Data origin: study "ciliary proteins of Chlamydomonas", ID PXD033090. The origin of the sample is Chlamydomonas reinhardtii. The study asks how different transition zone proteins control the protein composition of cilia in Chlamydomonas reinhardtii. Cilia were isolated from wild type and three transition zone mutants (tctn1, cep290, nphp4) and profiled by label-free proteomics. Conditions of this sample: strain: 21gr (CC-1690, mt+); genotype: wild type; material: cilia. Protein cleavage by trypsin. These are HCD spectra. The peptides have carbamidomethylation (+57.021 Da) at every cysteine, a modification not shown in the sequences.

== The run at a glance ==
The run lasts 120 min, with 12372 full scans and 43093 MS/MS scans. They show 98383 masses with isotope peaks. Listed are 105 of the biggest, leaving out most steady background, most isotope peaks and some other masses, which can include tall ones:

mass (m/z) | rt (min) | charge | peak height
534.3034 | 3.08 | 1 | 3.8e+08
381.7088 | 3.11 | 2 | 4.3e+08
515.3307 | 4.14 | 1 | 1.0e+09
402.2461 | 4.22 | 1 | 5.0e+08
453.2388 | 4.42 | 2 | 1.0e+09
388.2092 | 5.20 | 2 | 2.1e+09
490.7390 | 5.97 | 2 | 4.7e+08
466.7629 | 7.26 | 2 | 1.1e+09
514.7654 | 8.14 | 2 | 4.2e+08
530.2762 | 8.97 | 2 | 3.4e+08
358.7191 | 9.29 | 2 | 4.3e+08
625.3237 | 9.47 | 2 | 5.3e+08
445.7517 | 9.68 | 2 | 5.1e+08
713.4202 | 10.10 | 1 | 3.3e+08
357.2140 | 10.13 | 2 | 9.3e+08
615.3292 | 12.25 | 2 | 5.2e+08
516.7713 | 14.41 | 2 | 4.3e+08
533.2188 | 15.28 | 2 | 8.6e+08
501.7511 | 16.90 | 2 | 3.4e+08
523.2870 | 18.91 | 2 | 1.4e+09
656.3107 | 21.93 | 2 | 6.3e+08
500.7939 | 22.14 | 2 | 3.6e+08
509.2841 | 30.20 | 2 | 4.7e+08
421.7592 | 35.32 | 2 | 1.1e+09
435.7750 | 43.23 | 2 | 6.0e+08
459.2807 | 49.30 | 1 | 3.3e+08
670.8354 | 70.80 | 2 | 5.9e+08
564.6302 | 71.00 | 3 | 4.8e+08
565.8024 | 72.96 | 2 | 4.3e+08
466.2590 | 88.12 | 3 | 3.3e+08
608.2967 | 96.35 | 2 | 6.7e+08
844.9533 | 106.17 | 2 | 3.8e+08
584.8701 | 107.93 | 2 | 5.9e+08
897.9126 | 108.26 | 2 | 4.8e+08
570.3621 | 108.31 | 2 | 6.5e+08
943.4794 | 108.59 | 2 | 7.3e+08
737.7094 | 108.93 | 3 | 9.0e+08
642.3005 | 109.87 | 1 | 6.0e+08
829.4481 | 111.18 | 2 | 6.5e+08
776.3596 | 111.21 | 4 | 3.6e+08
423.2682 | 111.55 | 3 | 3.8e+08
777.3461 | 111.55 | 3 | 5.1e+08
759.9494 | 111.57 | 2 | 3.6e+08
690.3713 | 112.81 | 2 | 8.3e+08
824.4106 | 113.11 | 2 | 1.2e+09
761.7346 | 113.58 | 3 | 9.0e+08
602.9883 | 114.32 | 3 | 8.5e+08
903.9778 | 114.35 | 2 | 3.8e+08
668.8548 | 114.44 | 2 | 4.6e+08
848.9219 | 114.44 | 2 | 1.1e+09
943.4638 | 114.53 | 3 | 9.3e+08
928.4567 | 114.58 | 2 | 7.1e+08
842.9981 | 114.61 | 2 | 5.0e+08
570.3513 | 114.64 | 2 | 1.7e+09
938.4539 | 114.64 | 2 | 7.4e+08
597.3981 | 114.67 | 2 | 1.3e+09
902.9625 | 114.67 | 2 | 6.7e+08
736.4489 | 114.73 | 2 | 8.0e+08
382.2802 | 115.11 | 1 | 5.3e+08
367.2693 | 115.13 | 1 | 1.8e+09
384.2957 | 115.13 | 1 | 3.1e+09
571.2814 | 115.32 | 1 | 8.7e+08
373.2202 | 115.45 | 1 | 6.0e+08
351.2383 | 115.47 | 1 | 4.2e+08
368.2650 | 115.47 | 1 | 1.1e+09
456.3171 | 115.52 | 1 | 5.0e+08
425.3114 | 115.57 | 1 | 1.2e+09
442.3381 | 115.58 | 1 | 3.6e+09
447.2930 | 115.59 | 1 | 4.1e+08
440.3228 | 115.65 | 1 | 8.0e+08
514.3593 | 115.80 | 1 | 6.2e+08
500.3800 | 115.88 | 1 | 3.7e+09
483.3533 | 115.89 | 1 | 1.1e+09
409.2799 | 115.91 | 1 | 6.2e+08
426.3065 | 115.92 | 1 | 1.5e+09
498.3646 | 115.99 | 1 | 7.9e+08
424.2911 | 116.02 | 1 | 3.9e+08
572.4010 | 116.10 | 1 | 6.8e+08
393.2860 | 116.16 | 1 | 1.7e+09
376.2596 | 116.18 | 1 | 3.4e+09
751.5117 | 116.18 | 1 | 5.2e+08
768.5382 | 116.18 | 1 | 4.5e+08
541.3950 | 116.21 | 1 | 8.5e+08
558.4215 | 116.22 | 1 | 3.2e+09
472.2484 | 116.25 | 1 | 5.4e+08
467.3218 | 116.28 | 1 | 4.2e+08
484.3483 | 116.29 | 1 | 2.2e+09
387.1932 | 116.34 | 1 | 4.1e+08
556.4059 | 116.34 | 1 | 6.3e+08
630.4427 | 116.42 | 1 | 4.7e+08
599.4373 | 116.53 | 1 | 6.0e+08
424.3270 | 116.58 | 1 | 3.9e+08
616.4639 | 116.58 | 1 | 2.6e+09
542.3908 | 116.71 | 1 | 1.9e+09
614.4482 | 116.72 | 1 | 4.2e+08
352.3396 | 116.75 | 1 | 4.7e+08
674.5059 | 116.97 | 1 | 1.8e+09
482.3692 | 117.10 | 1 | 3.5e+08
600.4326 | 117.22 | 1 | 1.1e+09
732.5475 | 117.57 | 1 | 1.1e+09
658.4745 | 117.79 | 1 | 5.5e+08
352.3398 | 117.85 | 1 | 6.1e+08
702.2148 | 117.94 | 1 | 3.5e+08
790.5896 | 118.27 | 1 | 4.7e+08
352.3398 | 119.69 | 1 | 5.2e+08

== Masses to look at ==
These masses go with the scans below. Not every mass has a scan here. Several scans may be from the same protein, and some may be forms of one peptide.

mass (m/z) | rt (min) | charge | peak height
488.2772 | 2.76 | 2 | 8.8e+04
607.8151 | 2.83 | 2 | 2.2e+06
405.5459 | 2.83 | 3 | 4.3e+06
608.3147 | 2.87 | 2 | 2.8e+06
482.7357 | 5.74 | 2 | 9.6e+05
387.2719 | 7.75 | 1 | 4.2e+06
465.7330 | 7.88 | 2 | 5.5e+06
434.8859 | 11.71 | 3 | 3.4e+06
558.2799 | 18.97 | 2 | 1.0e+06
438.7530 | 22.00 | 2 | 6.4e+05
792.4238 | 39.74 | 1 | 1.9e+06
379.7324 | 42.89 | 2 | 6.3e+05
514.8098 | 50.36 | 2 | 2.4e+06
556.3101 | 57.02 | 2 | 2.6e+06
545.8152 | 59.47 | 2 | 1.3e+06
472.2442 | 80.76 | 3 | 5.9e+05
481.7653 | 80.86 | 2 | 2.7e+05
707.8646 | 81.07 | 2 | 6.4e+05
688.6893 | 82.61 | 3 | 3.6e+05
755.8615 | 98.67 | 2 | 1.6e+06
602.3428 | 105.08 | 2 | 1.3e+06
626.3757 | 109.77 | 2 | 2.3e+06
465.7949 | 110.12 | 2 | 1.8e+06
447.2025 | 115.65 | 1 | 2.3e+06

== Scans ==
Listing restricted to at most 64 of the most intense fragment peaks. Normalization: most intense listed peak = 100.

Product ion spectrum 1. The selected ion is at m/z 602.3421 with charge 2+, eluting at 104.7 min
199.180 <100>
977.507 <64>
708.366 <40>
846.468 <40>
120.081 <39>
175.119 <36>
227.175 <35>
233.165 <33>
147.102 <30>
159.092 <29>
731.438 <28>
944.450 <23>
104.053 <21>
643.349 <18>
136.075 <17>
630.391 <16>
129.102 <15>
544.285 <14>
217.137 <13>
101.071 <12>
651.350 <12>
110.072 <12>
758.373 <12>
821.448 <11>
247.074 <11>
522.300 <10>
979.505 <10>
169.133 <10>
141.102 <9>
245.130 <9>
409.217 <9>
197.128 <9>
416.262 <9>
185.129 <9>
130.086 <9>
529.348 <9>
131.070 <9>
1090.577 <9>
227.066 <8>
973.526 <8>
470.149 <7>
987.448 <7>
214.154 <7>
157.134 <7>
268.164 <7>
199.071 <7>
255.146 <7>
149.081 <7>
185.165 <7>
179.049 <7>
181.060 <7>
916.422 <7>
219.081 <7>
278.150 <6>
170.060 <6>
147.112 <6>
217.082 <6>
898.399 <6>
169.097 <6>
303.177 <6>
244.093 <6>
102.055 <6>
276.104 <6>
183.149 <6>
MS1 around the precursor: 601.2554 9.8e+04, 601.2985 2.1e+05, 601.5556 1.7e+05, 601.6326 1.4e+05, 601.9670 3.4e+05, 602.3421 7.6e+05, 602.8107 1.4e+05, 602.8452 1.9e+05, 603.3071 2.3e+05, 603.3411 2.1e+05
Interpreted peaks:
  199.180 a(2)
  977.507 y(8)
  846.468 y(7)
  175.119 y(1)
  227.175 b(2)
  731.438 y(6)
  104.053 immonium M
  630.391 y(5)
  101.071 immonium Q
  416.262 y(3)
  529.348 y(4)
  303.177 y(2)
First choice: LLMDTTLIQR (99%)
Source protein: AAA+ ATPase domain-containing protein (CHLRE_02g107350v5, A0A2K3E2Q0)

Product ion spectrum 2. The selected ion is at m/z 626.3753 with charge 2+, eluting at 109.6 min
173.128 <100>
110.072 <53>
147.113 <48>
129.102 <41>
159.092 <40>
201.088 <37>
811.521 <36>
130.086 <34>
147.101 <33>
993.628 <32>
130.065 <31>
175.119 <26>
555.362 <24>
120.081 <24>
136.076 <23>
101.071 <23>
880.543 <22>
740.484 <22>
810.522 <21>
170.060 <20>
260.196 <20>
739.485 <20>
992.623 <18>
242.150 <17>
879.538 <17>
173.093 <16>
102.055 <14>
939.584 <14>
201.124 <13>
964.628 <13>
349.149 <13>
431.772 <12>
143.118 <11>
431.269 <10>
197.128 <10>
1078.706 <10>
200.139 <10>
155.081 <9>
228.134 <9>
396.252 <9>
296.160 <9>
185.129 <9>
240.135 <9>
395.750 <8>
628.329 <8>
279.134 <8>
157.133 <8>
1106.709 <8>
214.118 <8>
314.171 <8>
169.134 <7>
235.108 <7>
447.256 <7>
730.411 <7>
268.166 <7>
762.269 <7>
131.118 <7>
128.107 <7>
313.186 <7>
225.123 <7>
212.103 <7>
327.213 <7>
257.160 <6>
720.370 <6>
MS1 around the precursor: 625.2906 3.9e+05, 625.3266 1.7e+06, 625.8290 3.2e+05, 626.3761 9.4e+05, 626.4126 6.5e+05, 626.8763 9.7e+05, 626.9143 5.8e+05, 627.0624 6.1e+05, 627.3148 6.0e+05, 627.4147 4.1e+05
Interpreted peaks:
  201.088 b(2)
  175.119 y(1)
  555.362 y(5)
  101.071 immonium Q
  810.522 y(8)
  739.485 y(7)
  173.093 a(2)
  102.055 immonium E
  296.160 b(3)-H2O
  314.171 b(3)
First choice: AELQALAPVLAR (90%)
Source protein: AAA+ ATPase domain-containing protein (CHLRE_02g107350v5, A0A2K3E2Q0)

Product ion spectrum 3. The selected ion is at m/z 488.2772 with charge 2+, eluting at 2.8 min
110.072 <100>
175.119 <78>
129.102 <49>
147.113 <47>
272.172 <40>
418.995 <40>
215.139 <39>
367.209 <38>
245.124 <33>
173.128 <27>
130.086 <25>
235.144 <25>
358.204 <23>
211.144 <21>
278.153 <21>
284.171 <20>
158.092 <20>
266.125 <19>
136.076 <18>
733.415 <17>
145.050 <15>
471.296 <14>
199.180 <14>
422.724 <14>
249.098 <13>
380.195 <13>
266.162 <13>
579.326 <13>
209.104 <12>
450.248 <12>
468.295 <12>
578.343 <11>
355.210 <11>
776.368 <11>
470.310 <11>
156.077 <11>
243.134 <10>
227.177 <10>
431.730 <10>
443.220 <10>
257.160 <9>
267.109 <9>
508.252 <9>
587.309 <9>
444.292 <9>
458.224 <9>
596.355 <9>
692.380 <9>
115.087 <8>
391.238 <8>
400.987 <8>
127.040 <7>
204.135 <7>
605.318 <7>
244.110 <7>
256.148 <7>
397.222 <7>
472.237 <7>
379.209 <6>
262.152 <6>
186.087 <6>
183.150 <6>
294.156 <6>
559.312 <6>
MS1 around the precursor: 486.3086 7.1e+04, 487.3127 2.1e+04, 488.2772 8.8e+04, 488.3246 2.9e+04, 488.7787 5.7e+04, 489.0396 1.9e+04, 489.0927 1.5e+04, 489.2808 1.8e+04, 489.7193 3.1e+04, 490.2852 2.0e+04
Interpreted peaks:
  110.072 immonium H
  129.102 y(1)-H2O
  147.113 y(1)
  215.139 a(2)
  367.209 y(6)++
  130.086 y(1)-NH3
  284.171 y(2)
  733.415 y(6)
  422.724 y(7)-H2O++
  380.195 b(3)
  266.162 y(2)-H2O
  579.326 y(5)-NH3
  450.248 HQLA internal
  468.295 y(4)
  355.210 y(3)
  243.134 b(2)
  431.730 y(7)++
  508.252 b(4)
  596.355 y(5)
  692.380 b(6)
  379.209 HQL internal
First choice: LEHQLAHK (90%)
Source protein: Cilia- and flagella-associated protein 263 (CHLRE_17g717150v5, A0A2K3CQ22)

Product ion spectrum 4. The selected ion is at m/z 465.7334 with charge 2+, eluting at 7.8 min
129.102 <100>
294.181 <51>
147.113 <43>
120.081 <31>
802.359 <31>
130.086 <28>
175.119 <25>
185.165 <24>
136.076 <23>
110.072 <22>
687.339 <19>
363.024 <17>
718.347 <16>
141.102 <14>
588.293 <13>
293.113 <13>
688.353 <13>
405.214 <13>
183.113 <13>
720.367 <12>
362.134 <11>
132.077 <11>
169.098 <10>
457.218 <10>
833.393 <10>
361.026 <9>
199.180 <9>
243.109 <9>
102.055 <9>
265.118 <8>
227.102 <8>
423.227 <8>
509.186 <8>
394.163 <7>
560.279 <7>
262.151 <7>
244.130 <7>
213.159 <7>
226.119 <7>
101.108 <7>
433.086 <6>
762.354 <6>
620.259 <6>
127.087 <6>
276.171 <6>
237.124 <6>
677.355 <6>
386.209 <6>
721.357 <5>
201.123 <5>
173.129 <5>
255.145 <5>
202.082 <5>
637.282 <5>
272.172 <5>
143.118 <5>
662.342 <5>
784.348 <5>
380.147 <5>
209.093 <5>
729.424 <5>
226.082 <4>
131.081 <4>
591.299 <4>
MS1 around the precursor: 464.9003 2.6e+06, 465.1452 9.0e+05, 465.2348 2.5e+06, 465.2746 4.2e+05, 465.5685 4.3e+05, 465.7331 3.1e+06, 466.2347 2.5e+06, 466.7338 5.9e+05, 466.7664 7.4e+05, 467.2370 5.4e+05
Interpreted peaks:
  129.102 y(1)-H2O
  294.181 y(2)
  147.113 y(1)
  120.081 immonium F
  802.359 y(6)
  130.086 y(1)-NH3
  136.076 immonium Y
  687.339 y(5)
  405.214 y(3)-H2O
  362.134 DTY-H2O internal
  457.218 p-NH3++
  102.055 immonium E
  227.102 b(2)-NH3
  423.227 y(3)
  509.186 DTYE internal
  394.163 TYE internal
  244.130 b(2)
  226.119 b(2)-H2O
  101.108 a(1)
  620.259 b(5)-NH3
  276.171 y(2)-H2O
  637.282 b(5)
  784.348 b(6)
  380.147 DTY internal
First choice: KDTYEFK (99%)
Source protein: Cilia- and flagella-associated protein 263 (CHLRE_17g717150v5, A0A2K3CQ22)

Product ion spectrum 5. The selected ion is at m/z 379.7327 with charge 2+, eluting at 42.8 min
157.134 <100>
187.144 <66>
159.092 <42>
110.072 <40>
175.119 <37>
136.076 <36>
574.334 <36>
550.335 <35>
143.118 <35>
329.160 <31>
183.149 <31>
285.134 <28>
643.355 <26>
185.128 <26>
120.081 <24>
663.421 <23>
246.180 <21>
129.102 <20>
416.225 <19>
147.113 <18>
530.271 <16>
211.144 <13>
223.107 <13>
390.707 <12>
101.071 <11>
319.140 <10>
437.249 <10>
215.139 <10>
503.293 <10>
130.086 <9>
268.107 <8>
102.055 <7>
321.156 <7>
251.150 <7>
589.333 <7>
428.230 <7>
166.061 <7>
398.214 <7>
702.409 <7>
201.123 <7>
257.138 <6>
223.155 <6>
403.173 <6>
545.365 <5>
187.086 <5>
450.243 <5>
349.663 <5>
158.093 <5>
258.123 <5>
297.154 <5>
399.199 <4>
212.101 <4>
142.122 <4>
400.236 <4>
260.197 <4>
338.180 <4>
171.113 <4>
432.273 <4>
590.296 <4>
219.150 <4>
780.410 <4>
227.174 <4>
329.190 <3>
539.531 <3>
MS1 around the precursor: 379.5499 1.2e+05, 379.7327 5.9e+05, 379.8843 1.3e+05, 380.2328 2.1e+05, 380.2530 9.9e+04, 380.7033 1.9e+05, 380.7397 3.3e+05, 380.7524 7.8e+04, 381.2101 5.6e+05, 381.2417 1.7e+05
Interpreted peaks:
  157.134 a(2)
  159.092 immonium W
  574.334 y(5)
  329.160 AAW internal
  185.128 b(2)
  246.180 y(2)
  129.102 y(1)-H2O
  147.113 y(1)
  503.293 y(4)
  130.086 y(1)-NH3
  428.230 AAWV internal
First choice: ALAAWVK (40%)
Source protein: AAA+ ATPase domain-containing protein (CHLRE_02g107350v5, A0A2K3E2Q0), if the peptide is right

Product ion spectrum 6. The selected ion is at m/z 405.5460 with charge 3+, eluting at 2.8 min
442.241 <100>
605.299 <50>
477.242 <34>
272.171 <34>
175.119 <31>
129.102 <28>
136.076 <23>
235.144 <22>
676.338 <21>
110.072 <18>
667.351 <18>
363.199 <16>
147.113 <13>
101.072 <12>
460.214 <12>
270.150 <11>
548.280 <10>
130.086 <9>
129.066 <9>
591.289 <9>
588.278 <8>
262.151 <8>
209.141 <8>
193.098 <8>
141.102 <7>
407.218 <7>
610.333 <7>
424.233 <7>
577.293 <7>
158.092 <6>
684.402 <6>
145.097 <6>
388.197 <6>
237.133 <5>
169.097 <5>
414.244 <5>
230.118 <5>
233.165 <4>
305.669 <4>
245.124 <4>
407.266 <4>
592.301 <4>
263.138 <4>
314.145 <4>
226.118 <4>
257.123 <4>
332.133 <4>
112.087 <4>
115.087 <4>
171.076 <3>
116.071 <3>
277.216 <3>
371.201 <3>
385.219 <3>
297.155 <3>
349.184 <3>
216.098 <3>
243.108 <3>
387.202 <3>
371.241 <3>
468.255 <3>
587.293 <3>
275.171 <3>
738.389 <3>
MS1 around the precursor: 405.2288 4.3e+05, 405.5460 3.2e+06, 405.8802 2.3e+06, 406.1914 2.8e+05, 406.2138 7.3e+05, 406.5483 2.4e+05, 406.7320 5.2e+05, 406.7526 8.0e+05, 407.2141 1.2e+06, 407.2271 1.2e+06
Interpreted peaks:
  442.241 b(6)
  605.299 y(6)
  477.242 y(4)
  175.119 y(1)
  676.338 y(7)
  667.351 b(9)
  363.199 y(3)
  101.072 GA-CO internal
  460.214 y(4)-NH3
  270.150 b(7)++
  548.280 y(5)
  129.066 GA internal
  588.278 y(6)-NH3
  262.151 y(2)
  610.333 b(8)
  424.233 b(6)-H2O
  158.092 y(1)-NH3
  169.097 b(2)-NH3
  414.244 a(6)
  230.118 y(4)-H2O++
  305.669 b(8)++
  245.124 y(2)-NH3
  314.145 AGAN internal
  226.118 GPA internal
  257.123 GAAG internal
  112.087 immonium R-NH3
  385.219 b(5)
  297.155 b(8)-NH3++
  216.098 NT internal
  243.108 GAN internal
  387.202 y(8)++
  587.293 y(6)-H2O
  738.389 b(10)
First choice: KGAAGGPAGANTSR (99%)
Source protein: Cilia- and flagella-associated protein 263 (CHLRE_17g717150v5, A0A2K3CQ22)

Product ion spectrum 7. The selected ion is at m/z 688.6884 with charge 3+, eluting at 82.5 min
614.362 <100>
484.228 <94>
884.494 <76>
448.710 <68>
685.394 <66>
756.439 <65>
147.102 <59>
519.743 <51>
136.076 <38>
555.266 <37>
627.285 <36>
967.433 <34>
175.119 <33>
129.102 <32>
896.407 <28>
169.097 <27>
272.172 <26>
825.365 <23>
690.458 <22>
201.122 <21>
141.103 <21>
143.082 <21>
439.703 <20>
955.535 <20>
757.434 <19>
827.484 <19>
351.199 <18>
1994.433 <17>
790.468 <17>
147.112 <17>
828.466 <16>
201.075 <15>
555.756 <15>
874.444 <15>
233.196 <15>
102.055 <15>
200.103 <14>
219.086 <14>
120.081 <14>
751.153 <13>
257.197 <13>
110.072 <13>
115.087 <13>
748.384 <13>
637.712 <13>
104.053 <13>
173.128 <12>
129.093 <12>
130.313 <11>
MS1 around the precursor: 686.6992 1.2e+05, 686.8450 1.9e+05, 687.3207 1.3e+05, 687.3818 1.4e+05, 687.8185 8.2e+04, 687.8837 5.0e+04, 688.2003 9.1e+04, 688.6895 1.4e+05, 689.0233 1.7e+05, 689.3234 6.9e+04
Interpreted peaks:
  614.362 y(6)
  484.228 b(10)++
  884.494 y(10)
  448.710 b(9)++
  685.394 y(7)
  756.439 y(8)
  519.743 b(11)++
  555.266 b(12)++
  967.433 b(10)
  175.119 y(1)
  896.407 b(9)
  169.097 AP internal
  825.365 b(8)
  201.122 b(2)
  141.103 AP-CO internal
  143.082 AA internal
  439.703 b(9)-H2O++
  955.535 y(11)
  827.484 y(9)
  874.444 b(20)++
  102.055 immonium E
  200.103 AAG internal
  110.072 immonium H
  115.087 AA-CO internal
  173.128 a(2)
First choice: SIHASAEEAAAAAGAAAPTVAAR (99%)
Source protein: AAA+ ATPase domain-containing protein (CHLRE_02g107350v5, A0A2K3E2Q0)

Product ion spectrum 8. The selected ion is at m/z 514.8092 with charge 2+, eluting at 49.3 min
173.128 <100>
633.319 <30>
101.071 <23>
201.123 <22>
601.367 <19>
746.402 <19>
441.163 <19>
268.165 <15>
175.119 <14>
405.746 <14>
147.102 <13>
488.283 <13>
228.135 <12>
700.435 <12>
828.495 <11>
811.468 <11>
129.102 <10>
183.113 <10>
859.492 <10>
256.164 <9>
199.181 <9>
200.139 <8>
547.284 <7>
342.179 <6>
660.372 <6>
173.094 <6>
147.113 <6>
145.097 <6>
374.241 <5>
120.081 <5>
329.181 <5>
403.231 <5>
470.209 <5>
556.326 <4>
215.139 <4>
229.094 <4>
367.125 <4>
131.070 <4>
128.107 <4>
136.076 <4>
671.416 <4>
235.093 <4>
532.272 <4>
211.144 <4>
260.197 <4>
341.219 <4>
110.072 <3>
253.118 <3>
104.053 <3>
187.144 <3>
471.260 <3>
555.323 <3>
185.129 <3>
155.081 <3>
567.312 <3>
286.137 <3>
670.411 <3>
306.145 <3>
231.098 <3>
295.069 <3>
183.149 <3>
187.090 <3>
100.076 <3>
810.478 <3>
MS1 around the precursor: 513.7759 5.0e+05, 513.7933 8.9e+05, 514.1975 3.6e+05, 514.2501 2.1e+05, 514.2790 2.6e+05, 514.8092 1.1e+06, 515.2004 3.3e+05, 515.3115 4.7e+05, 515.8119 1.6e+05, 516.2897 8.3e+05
Interpreted peaks:
  173.128 a(2)
  101.071 immonium Q
  201.123 b(2)
  601.367 y(5)
  488.283 y(4)
  700.435 y(6)
  828.495 y(7)
  811.468 y(7)-NH3
  129.102 y(1)-H2O
  183.113 b(2)-H2O
  342.179 LNN internal
  147.113 y(1)
  374.241 y(3)
  329.181 b(3)
  260.197 y(2)
  341.219 QVL internal
  471.260 y(4)-NH3
First choice: TVQVLNNLK (99%)
Source protein: Cilia- and flagella-associated protein 263 (CHLRE_17g717150v5, A0A2K3CQ22)

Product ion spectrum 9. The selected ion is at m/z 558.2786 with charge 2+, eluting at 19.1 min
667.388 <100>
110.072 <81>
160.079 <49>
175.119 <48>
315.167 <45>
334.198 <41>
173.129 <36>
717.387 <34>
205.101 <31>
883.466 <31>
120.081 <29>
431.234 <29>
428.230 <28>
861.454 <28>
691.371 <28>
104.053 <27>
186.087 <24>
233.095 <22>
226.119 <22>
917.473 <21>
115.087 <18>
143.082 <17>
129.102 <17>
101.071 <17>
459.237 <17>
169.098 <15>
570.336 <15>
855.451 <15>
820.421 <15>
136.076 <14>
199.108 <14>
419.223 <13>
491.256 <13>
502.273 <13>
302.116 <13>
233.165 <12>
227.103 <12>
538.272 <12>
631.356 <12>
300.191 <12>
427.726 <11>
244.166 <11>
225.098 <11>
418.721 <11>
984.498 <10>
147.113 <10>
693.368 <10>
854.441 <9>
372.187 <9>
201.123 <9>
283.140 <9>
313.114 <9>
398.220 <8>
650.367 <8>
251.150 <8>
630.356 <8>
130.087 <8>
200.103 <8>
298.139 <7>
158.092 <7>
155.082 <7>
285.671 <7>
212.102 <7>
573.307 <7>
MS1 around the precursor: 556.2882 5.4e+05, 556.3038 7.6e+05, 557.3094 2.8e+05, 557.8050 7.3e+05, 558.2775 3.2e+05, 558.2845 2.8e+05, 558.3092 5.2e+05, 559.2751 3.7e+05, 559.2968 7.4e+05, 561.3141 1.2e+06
Interpreted peaks:
  667.388 y(6)
  175.119 y(1)
  334.198 y(6)++
  205.101 a(2)
  883.466 y(8)
  104.053 immonium M
  233.095 b(2)
  101.071 immonium Q
  570.336 y(5)
  302.116 b(3)-H2O
  283.140 PQG internal
  650.367 y(6)-NH3
  158.092 y(1)-NH3
  285.671 y(5)++
First choice: MTSEPPQGLR (98%)
Source protein: AAA+ ATPase domain-containing protein (CHLRE_02g107350v5, A0A2K3E2Q0)

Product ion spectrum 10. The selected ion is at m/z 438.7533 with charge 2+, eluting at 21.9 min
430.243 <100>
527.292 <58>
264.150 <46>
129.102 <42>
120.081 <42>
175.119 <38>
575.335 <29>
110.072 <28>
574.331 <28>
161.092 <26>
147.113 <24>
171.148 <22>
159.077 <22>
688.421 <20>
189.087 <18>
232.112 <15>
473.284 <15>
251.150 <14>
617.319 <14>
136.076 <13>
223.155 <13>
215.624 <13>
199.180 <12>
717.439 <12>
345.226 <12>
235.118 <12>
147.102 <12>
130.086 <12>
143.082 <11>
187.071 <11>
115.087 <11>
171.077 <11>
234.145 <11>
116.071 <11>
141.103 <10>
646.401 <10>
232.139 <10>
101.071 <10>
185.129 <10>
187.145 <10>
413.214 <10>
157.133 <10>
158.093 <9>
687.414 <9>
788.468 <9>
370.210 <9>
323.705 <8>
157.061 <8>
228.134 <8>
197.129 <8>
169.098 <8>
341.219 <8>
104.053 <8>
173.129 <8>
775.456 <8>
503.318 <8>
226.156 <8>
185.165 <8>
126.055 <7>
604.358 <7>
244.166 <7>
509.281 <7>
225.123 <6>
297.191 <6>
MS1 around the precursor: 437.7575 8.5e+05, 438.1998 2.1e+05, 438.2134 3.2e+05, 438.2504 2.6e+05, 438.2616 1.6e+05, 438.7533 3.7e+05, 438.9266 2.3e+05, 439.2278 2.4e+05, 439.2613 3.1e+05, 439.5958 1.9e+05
Interpreted peaks:
  175.119 y(1)
  575.335 y(5) isotope
  574.331 y(5)
  161.092 a(2)
  688.421 y(6) isotope
  189.087 b(2)
  473.284 y(4)
  345.226 y(3)
  171.077 b(2)-H2O
  232.139 y(2)
  101.071 immonium Q
  158.093 y(1)-NH3
  687.414 y(6)
First choice: TSLTQLGR as its M+1 isotope (99%)
Source protein: AAA+ ATPase domain-containing protein (CHLRE_02g107350v5, A0A2K3E2Q0)

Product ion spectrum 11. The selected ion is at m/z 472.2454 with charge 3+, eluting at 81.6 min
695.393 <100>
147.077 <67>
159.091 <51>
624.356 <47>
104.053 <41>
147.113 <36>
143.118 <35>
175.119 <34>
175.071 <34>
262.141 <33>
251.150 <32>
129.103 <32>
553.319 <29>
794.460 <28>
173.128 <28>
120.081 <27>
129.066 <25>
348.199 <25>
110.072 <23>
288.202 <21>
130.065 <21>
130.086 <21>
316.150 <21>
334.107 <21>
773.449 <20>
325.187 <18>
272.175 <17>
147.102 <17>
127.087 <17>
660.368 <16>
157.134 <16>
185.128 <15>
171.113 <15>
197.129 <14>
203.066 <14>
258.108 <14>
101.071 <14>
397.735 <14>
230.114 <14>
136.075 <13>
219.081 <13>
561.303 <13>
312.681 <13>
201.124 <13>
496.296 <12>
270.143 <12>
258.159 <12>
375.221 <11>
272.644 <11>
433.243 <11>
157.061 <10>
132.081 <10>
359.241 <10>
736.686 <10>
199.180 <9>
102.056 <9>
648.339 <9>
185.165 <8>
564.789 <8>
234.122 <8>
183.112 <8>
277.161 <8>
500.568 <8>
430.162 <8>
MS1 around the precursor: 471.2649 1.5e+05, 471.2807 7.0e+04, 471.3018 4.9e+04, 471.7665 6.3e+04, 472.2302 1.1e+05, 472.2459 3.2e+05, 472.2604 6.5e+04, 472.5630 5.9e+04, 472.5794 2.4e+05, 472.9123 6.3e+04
Interpreted peaks:
  695.393 y(7)
  147.077 a(2)
  624.356 y(6)
  104.053 immonium M
  175.119 y(1)
  175.071 b(2)
  553.319 y(5)
  794.460 y(8)
  348.199 y(7)++
  110.072 immonium H
  288.202 y(2)
  316.150 LSD internal
  334.107 SDM internal
  397.735 y(8)++
  312.681 y(6)++
  496.296 y(4)
  270.143 b(3)-H2O
  157.061 b(2)-H2O
  359.241 y(3)
  277.161 y(5)++
First choice: SSLSDMVAAGHALR (90%)
Source protein: Cilia- and flagella-associated protein 263 (CHLRE_17g717150v5, A0A2K3CQ22)

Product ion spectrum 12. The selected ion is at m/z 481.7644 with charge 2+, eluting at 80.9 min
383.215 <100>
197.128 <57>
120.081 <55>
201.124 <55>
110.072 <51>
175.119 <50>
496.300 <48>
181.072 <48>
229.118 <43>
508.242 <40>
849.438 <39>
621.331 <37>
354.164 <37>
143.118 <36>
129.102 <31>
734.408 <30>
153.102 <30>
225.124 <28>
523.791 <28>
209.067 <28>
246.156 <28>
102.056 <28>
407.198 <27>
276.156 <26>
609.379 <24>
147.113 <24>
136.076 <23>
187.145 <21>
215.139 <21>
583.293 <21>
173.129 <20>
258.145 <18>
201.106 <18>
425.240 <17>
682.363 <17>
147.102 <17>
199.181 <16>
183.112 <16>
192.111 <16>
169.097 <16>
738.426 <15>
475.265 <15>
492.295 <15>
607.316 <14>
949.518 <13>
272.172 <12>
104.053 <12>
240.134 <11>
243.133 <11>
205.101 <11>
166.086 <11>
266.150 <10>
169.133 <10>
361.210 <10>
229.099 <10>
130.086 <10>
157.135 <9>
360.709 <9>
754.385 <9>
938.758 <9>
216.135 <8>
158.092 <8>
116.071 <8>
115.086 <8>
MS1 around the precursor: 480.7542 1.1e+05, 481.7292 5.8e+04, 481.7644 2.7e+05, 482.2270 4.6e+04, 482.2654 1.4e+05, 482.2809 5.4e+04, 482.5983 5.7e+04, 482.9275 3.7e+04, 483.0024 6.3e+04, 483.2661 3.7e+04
Interpreted peaks:
  201.124 a(2)
  229.118 b(2)
  508.242 y(4)
  849.438 y(7)
  621.331 y(5)
  129.102 y(1)-H2O
  734.408 y(6)
  102.056 immonium E
  407.198 y(3)
  276.156 y(2)
  147.113 y(1)
  258.145 y(2)-H2O
  104.053 immonium M
  130.086 y(1)-NH3
First choice: IDILTMEK (99%)
Source protein: Cilia- and flagella-associated protein 263 (CHLRE_17g717150v5, A0A2K3CQ22)

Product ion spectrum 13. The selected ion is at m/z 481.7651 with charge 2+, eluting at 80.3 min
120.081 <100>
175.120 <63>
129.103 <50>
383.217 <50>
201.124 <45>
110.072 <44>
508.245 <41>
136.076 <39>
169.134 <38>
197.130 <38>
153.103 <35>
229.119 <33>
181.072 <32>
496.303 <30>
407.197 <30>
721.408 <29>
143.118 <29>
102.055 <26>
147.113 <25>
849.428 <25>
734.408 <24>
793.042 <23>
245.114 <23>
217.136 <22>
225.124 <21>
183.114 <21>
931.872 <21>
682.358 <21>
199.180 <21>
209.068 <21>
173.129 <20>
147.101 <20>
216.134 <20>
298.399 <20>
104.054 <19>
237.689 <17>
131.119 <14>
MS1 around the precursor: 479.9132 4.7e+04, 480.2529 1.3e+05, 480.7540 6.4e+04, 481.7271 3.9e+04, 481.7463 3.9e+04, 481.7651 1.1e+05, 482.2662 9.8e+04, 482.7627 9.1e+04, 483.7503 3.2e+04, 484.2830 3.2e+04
Same precursor as scan 12. Shared peaks include scan 12's b(2), y(1), y(3), y(4), y(6) and y(7).
Interpreted peaks:
  129.103 y(1)-H2O
  201.124 a(2)
  508.245 y(4)
  229.119 b(2)
  407.197 y(3)
  102.055 immonium E
  147.113 y(1)
  849.428 y(7)
  734.408 y(6)
  104.054 immonium M
First choice: IDILTMEK (98%)
Source protein: Cilia- and flagella-associated protein 263 (CHLRE_17g717150v5, A0A2K3CQ22)

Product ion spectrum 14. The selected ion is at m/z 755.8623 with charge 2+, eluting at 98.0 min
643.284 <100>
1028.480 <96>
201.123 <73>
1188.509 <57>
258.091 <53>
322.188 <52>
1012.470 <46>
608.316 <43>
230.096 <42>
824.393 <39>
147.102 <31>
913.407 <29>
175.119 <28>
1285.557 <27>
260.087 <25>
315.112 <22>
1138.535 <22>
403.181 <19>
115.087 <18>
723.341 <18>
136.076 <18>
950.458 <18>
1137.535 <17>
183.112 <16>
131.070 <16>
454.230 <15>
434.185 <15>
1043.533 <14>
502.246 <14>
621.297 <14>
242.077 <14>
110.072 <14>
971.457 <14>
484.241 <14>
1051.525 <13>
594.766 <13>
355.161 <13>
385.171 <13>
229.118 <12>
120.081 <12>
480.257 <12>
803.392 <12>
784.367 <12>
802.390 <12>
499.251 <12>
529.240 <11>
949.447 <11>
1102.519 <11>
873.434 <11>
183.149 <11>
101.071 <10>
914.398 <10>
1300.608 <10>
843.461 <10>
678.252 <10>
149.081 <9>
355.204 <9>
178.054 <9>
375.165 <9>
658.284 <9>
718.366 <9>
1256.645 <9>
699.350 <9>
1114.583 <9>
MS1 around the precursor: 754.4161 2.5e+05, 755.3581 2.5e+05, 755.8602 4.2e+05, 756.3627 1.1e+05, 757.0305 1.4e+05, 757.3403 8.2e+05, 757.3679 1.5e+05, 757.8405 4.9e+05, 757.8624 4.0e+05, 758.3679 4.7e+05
Interpreted peaks:
  322.188 y(2)
  1012.470 y(8)
  913.407 y(7)
  175.119 y(1)
  136.076 immonium Y
  621.297 y(5)
  120.081 immonium F
  784.367 y(6)
  499.251 b(5)
First choice: LGDNVVEYSPDFR (98%)
Source protein: AAA+ ATPase domain-containing protein (CHLRE_02g107350v5, A0A2K3E2Q0)

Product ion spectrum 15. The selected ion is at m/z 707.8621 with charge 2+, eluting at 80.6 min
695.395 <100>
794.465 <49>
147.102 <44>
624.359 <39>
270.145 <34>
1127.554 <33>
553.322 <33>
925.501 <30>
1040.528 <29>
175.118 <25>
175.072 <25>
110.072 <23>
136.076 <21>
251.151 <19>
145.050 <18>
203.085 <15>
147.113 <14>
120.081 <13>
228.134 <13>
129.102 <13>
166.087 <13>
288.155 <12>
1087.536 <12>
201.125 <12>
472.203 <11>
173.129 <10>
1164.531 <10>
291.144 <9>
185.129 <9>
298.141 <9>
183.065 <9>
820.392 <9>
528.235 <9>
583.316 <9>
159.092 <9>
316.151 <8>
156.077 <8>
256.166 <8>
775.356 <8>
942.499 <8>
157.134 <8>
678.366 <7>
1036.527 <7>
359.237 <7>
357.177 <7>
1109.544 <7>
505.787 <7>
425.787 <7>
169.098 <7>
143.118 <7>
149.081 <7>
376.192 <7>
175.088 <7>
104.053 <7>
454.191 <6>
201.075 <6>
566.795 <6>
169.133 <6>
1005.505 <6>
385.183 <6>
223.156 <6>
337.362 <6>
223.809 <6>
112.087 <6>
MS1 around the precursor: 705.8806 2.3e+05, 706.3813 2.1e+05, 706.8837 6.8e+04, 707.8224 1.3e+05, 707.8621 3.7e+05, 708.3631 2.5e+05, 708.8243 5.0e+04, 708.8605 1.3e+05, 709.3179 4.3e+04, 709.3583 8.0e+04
Same neutral mass as scan 11, in a different charge state. The peaks in common include scan 11's b(2), y(1), y(3), y(5), y(6), y(7) and y(8).
Interpreted peaks:
  695.395 y(7)
  794.465 y(8)
  624.359 y(6)
  270.145 b(3)-H2O
  1127.554 y(11)
  553.322 y(5)
  925.501 y(9)
  1040.528 y(10)
  175.118 y(1)
  175.072 b(2)
  110.072 immonium H
  288.155 b(3)
  201.125 SL internal
  472.203 b(5)-H2O
  173.129 SL-CO internal
  185.129 AL internal
  298.141 LSD-H2O internal
  316.151 LSD internal
  157.134 AL-CO internal
  678.366 y(7)-NH3
  359.237 y(3)
  357.177 b(4)-H2O
  1109.544 y(11)-H2O
  104.053 immonium M
  112.087 immonium R-NH3
First choice: SSLSDMVAAGHALR (99%)
Source protein: Cilia- and flagella-associated protein 263 (CHLRE_17g717150v5, A0A2K3CQ22)

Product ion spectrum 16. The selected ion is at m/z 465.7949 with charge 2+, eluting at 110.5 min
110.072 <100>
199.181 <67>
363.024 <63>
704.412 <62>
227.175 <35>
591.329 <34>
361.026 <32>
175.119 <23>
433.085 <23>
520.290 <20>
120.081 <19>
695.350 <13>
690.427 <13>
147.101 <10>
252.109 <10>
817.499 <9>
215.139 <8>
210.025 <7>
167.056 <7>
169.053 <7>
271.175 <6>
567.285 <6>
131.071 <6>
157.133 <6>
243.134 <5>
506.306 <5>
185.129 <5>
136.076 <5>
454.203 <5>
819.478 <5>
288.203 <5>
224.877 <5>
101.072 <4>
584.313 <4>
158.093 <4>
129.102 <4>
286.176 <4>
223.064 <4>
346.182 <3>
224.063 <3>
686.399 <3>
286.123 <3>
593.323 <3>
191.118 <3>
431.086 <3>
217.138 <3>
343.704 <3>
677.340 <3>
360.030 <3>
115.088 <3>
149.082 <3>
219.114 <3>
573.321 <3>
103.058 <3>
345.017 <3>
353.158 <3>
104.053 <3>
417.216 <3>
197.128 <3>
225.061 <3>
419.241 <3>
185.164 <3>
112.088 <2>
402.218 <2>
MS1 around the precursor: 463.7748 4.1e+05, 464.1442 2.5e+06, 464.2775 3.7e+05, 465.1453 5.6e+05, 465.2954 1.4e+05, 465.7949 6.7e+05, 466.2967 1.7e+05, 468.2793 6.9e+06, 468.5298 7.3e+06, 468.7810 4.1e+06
Interpreted peaks:
  199.181 a(2)
  704.412 y(6)
  227.175 b(2)
  591.329 y(5)
  175.119 y(1)
  520.290 y(4)
  817.499 y(7)
  271.175 y(2)-NH3
  288.203 y(2)
  158.093 y(1)-NH3
  286.176 LAT internal
  346.182 TML internal
  686.399 y(6)-H2O
  343.704 y(6)-H2O++
  573.321 y(5)-H2O
  104.053 immonium M
  417.216 LATM internal
  419.241 y(3)
  112.088 immonium R-NH3
  402.218 y(3)-NH3
First choice: LLLATMLR (99%)
Source protein: AAA+ ATPase domain-containing protein (CHLRE_02g107350v5, A0A2K3E2Q0)

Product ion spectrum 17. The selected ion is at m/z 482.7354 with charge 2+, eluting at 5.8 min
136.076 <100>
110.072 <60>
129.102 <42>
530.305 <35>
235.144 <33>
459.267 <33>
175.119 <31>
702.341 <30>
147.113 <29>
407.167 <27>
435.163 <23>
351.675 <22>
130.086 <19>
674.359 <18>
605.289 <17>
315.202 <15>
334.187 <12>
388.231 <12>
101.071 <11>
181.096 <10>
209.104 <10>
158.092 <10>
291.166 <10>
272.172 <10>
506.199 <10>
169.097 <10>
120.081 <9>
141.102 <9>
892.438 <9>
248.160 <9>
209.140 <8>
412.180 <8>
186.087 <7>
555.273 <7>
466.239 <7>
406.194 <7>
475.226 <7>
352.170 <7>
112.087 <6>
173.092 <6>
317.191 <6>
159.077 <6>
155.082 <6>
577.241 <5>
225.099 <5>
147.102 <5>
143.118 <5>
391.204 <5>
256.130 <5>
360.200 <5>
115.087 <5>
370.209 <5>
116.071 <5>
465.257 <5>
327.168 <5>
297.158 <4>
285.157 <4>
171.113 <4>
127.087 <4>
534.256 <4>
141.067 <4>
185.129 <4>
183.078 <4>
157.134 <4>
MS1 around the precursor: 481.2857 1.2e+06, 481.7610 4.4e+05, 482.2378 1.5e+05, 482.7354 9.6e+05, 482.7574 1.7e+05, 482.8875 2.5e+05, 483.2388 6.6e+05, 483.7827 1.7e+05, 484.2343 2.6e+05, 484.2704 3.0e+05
Interpreted peaks:
  110.072 immonium H
  530.305 y(6)
  459.267 y(5)
  175.119 y(1)
  407.167 a(4)
  435.163 b(4)
  334.187 y(7)++
  388.231 y(4)
  101.071 immonium Q
  158.092 y(1)-NH3
  506.199 b(5)
  112.087 immonium R-NH3
  317.191 y(3)
  155.082 a(2)
  577.241 b(6)
  285.157 AAAA internal
  183.078 b(2)
First choice: [Gln->pyro-Glu]-QADHAAAAAR (99%)
Source protein: AAA+ ATPase domain-containing protein (CHLRE_02g107350v5, A0A2K3E2Q0)

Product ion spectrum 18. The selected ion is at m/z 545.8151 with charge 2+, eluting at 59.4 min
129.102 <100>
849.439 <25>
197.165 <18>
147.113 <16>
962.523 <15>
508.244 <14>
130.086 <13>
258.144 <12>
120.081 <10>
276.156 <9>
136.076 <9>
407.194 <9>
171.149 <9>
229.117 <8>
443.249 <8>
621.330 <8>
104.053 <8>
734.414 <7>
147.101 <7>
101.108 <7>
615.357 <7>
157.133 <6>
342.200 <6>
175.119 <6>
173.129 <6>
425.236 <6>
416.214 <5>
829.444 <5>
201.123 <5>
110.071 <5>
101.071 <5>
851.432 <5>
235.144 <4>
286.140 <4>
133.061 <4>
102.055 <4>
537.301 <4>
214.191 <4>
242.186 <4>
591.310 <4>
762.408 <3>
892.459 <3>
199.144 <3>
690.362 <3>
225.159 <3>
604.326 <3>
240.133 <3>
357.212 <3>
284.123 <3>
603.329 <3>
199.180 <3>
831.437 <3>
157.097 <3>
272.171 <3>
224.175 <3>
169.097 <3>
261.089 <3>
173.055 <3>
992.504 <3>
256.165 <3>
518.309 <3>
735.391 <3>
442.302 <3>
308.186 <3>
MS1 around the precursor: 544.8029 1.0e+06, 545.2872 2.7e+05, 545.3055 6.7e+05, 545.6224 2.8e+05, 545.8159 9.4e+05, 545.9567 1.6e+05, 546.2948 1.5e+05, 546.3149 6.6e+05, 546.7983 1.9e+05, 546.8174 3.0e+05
Compared with scan 13, the neutral mass is about 128.10 Da heavier. The peaks in common include scan 13's y(1), y(3), y(4), y(6) and y(7). Moved by the same mass: scan 13's b(2) to 357.212 (b(3) here).
Interpreted peaks:
  129.102 y(1)-H2O
  849.439 y(7)
  147.113 y(1)
  962.523 y(8)
  508.244 y(4)
  130.086 y(1)-NH3
  258.144 y(2)-H2O
  276.156 y(2)
  407.194 y(3)
  443.249 DILT internal
  621.330 y(5)
  104.053 immonium M
  734.414 y(6)
  101.108 a(1)
  342.200 IDI internal
  416.214 y(7)-H2O++
  102.055 immonium E
  537.301 p-NH3++
  214.191 a(2)
  242.186 b(2)
  225.159 b(2)-NH3
  357.212 b(3)
  831.437 y(7)-H2O
  224.175 b(2)-H2O
First choice: KIDILTMEK (99%)
Source protein: Cilia- and flagella-associated protein 263 (CHLRE_17g717150v5, A0A2K3CQ22)

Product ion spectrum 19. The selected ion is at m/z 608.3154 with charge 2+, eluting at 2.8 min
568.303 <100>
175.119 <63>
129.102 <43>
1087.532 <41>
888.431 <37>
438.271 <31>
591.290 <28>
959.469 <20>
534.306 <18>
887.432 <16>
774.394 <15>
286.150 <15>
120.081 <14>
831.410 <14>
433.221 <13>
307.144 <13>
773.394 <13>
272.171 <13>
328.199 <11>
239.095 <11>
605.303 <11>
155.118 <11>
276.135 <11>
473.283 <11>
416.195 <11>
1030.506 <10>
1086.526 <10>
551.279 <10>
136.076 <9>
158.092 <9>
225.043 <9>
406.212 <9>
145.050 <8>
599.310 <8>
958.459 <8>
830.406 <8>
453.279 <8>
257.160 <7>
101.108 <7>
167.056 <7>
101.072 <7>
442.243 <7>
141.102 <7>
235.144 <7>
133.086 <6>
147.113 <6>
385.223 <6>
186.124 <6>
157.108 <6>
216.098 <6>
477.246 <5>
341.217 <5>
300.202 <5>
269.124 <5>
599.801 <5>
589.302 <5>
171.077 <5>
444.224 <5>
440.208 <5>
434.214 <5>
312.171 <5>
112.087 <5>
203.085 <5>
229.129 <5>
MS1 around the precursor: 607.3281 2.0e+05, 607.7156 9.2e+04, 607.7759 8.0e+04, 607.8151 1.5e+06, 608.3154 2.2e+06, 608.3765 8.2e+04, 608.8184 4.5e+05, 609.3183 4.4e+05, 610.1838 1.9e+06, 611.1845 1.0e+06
Interpreted peaks:
  175.119 y(1)
  1087.532 y(13) isotope
  888.431 y(10) isotope
  959.469 y(11) isotope
  887.432 y(10)
  774.394 y(8) isotope
  831.410 y(9) isotope
  773.394 y(8)
  328.199 b(4)
  605.303 y(6)
  1086.526 y(13)
  158.092 y(1)-NH3
  599.310 p-NH3++
  958.459 y(11)
  830.406 y(9)
  257.160 b(3)
  101.108 a(1)
  442.243 b(6)
  385.223 b(5)
  186.124 b(2)
  157.108 y(1)-H2O
  477.246 y(4)
  300.202 a(4)
  444.224 y(10)++
  112.087 immonium R-NH3
First choice: KGAAGGPAGANTSR as its M+1 isotope (99%)
Source protein: Cilia- and flagella-associated protein 263 (CHLRE_17g717150v5, A0A2K3CQ22)

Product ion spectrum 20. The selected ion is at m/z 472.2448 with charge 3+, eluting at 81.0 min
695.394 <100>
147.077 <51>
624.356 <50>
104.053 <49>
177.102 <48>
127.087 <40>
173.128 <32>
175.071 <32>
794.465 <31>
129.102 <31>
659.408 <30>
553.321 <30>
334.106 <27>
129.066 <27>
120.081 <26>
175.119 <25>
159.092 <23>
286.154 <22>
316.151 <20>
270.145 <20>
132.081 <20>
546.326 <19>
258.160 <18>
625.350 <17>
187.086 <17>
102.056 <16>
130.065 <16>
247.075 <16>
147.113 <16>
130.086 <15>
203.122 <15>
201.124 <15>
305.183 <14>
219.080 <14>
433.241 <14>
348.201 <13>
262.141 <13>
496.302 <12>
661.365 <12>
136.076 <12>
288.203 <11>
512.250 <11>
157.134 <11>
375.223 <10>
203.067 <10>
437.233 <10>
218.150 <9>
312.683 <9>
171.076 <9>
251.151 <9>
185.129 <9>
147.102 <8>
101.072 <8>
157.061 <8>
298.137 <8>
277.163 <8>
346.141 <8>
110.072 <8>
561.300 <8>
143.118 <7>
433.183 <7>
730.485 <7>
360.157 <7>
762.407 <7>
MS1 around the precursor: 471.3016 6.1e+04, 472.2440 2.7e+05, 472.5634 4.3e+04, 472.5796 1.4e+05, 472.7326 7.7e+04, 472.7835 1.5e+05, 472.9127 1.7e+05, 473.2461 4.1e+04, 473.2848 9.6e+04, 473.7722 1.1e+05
The same precursor as scan 11. The peaks in common include scan 11's y(4), y(5), y(5)++, y(6), y(6)++, y(7), y(7)++ and y(8).
Interpreted peaks:
  695.394 y(7)
  147.077 a(2)
  624.356 y(6)
  104.053 immonium M
  175.071 b(2)
  794.465 y(8)
  553.321 y(5)
  334.106 SDM internal
  175.119 y(1)
  316.151 LSD internal
  270.145 b(3)-H2O
  348.201 y(7)++
  496.302 y(4)
  288.203 y(2)
  512.250 y(10)-NH3++
  312.683 y(6)++
  157.061 b(2)-H2O
  298.137 LSD-H2O internal
  277.163 y(5)++
  346.141 DMV internal
  110.072 immonium H
First choice: SSLSDMVAAGHALR (99%)
Source protein: Cilia- and flagella-associated protein 263 (CHLRE_17g717150v5, A0A2K3CQ22)

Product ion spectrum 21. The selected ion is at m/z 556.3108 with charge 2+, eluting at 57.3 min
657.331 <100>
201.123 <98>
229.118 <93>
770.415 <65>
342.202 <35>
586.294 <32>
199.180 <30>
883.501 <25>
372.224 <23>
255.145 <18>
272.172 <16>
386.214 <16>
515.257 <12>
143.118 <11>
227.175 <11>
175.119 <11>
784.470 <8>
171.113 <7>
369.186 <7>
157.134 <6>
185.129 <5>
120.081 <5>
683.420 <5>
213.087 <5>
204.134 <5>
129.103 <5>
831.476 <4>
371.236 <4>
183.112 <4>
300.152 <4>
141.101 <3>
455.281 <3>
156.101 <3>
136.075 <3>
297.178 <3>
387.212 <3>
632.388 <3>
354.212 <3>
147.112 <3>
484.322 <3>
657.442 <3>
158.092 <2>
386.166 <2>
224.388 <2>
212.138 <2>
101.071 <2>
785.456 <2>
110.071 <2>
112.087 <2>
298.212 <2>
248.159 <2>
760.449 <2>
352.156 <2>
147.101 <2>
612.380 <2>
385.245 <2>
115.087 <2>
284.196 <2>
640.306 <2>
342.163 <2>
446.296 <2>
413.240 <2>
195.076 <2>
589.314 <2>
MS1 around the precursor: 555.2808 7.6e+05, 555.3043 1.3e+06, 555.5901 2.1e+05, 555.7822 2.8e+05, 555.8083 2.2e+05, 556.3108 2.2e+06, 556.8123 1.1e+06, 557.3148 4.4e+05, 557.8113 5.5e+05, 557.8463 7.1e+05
Interpreted peaks:
  657.331 y(6)
  201.123 a(2)
  229.118 b(2)
  770.415 y(7)
  342.202 b(3)
  586.294 y(5)
  199.180 II-CO internal
  883.501 y(8)
  255.145 y(2)-NH3
  272.172 y(2)
  386.214 y(3)
  515.257 y(4)
  227.175 II internal
  175.119 y(1)
  369.186 y(3)-NH3
  157.134 IA-CO internal
  185.129 IA internal
  455.281 b(4)
  158.092 y(1)-NH3
  386.166 AAEN internal
  112.087 immonium R-NH3
  298.212 IIA internal
  640.306 y(6)-NH3
First choice: DIIIAAENPR (99%)
Source protein: Cilia- and flagella-associated protein 263 (CHLRE_17g717150v5, A0A2K3CQ22)

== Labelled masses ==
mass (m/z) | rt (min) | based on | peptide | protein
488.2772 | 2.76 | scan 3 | LEHQLAHK | Cilia- and flagella-associated protein 263 (A0A2K3CQ22)
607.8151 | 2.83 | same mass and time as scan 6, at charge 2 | KGAAGGPAGANTSR | Cilia- and flagella-associated protein 263 (A0A2K3CQ22)
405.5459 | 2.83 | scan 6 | KGAAGGPAGANTSR | Cilia- and flagella-associated protein 263 (A0A2K3CQ22)
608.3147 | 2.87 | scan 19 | KGAAGGPAGANTSR as its M+1 isotope | Cilia- and flagella-associated protein 263 (A0A2K3CQ22)
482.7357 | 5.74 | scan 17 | [Gln->pyro-Glu]-QADHAAAAAR | AAA+ ATPase domain-containing protein (A0A2K3E2Q0)
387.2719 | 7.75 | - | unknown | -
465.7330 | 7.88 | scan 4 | KDTYEFK | Cilia- and flagella-associated protein 263 (A0A2K3CQ22)
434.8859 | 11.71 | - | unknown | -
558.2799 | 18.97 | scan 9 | MTSEPPQGLR | AAA+ ATPase domain-containing protein (A0A2K3E2Q0)
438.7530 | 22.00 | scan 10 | TSLTQLGR as its M+1 isotope | AAA+ ATPase domain-containing protein (A0A2K3E2Q0)
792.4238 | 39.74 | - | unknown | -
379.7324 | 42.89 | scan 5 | ALAAWVK (only a guess) | AAA+ ATPase domain-containing protein (A0A2K3E2Q0), if the peptide is right
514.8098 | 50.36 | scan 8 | TVQVLNNLK | Cilia- and flagella-associated protein 263 (A0A2K3CQ22)
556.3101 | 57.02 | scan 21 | DIIIAAENPR | Cilia- and flagella-associated protein 263 (A0A2K3CQ22)
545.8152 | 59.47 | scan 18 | KIDILTMEK | Cilia- and flagella-associated protein 263 (A0A2K3CQ22)
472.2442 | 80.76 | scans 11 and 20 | SSLSDMVAAGHALR | Cilia- and flagella-associated protein 263 (A0A2K3CQ22)
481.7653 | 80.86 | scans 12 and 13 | IDILTMEK | Cilia- and flagella-associated protein 263 (A0A2K3CQ22)
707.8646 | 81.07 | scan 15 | SSLSDMVAAGHALR | Cilia- and flagella-associated protein 263 (A0A2K3CQ22)
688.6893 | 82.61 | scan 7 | SIHASAEEAAAAAGAAAPTVAAR | AAA+ ATPase domain-containing protein (A0A2K3E2Q0)
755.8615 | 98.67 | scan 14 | LGDNVVEYSPDFR | AAA+ ATPase domain-containing protein (A0A2K3E2Q0)
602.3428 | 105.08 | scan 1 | LLMDTTLIQR | AAA+ ATPase domain-containing protein (A0A2K3E2Q0)
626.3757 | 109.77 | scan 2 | AELQALAPVLAR | AAA+ ATPase domain-containing protein (A0A2K3E2Q0)
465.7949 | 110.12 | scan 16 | LLLATMLR | AAA+ ATPase domain-containing protein (A0A2K3E2Q0)
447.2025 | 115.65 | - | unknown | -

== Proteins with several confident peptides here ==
- Scans 1, 2, 7, 9, 10, 14, 16 and 17: 8 peptides of AAA+ ATPase domain-containing protein (CHLRE_02g107350v5, A0A2K3E2Q0). These scans cover residues 3363-3374, 3407-3416, 3499-3508, 3835-3847, 4010-4032, 4336-4345, 4503-4510 and 4670-4677 of its 4906 residues. Scan 5 may belong here too.
- Scans 3, 4, 6, 8, 11, 12, 13, 15, 18, 19, 20 and 21: 8 peptides of Cilia- and flagella-associated protein 263 (CHLRE_17g717150v5, A0A2K3CQ22). These scans cover residues 71-84, 151-157, 159-168, 209-216, 259-281 and 350-358 of its 409 residues.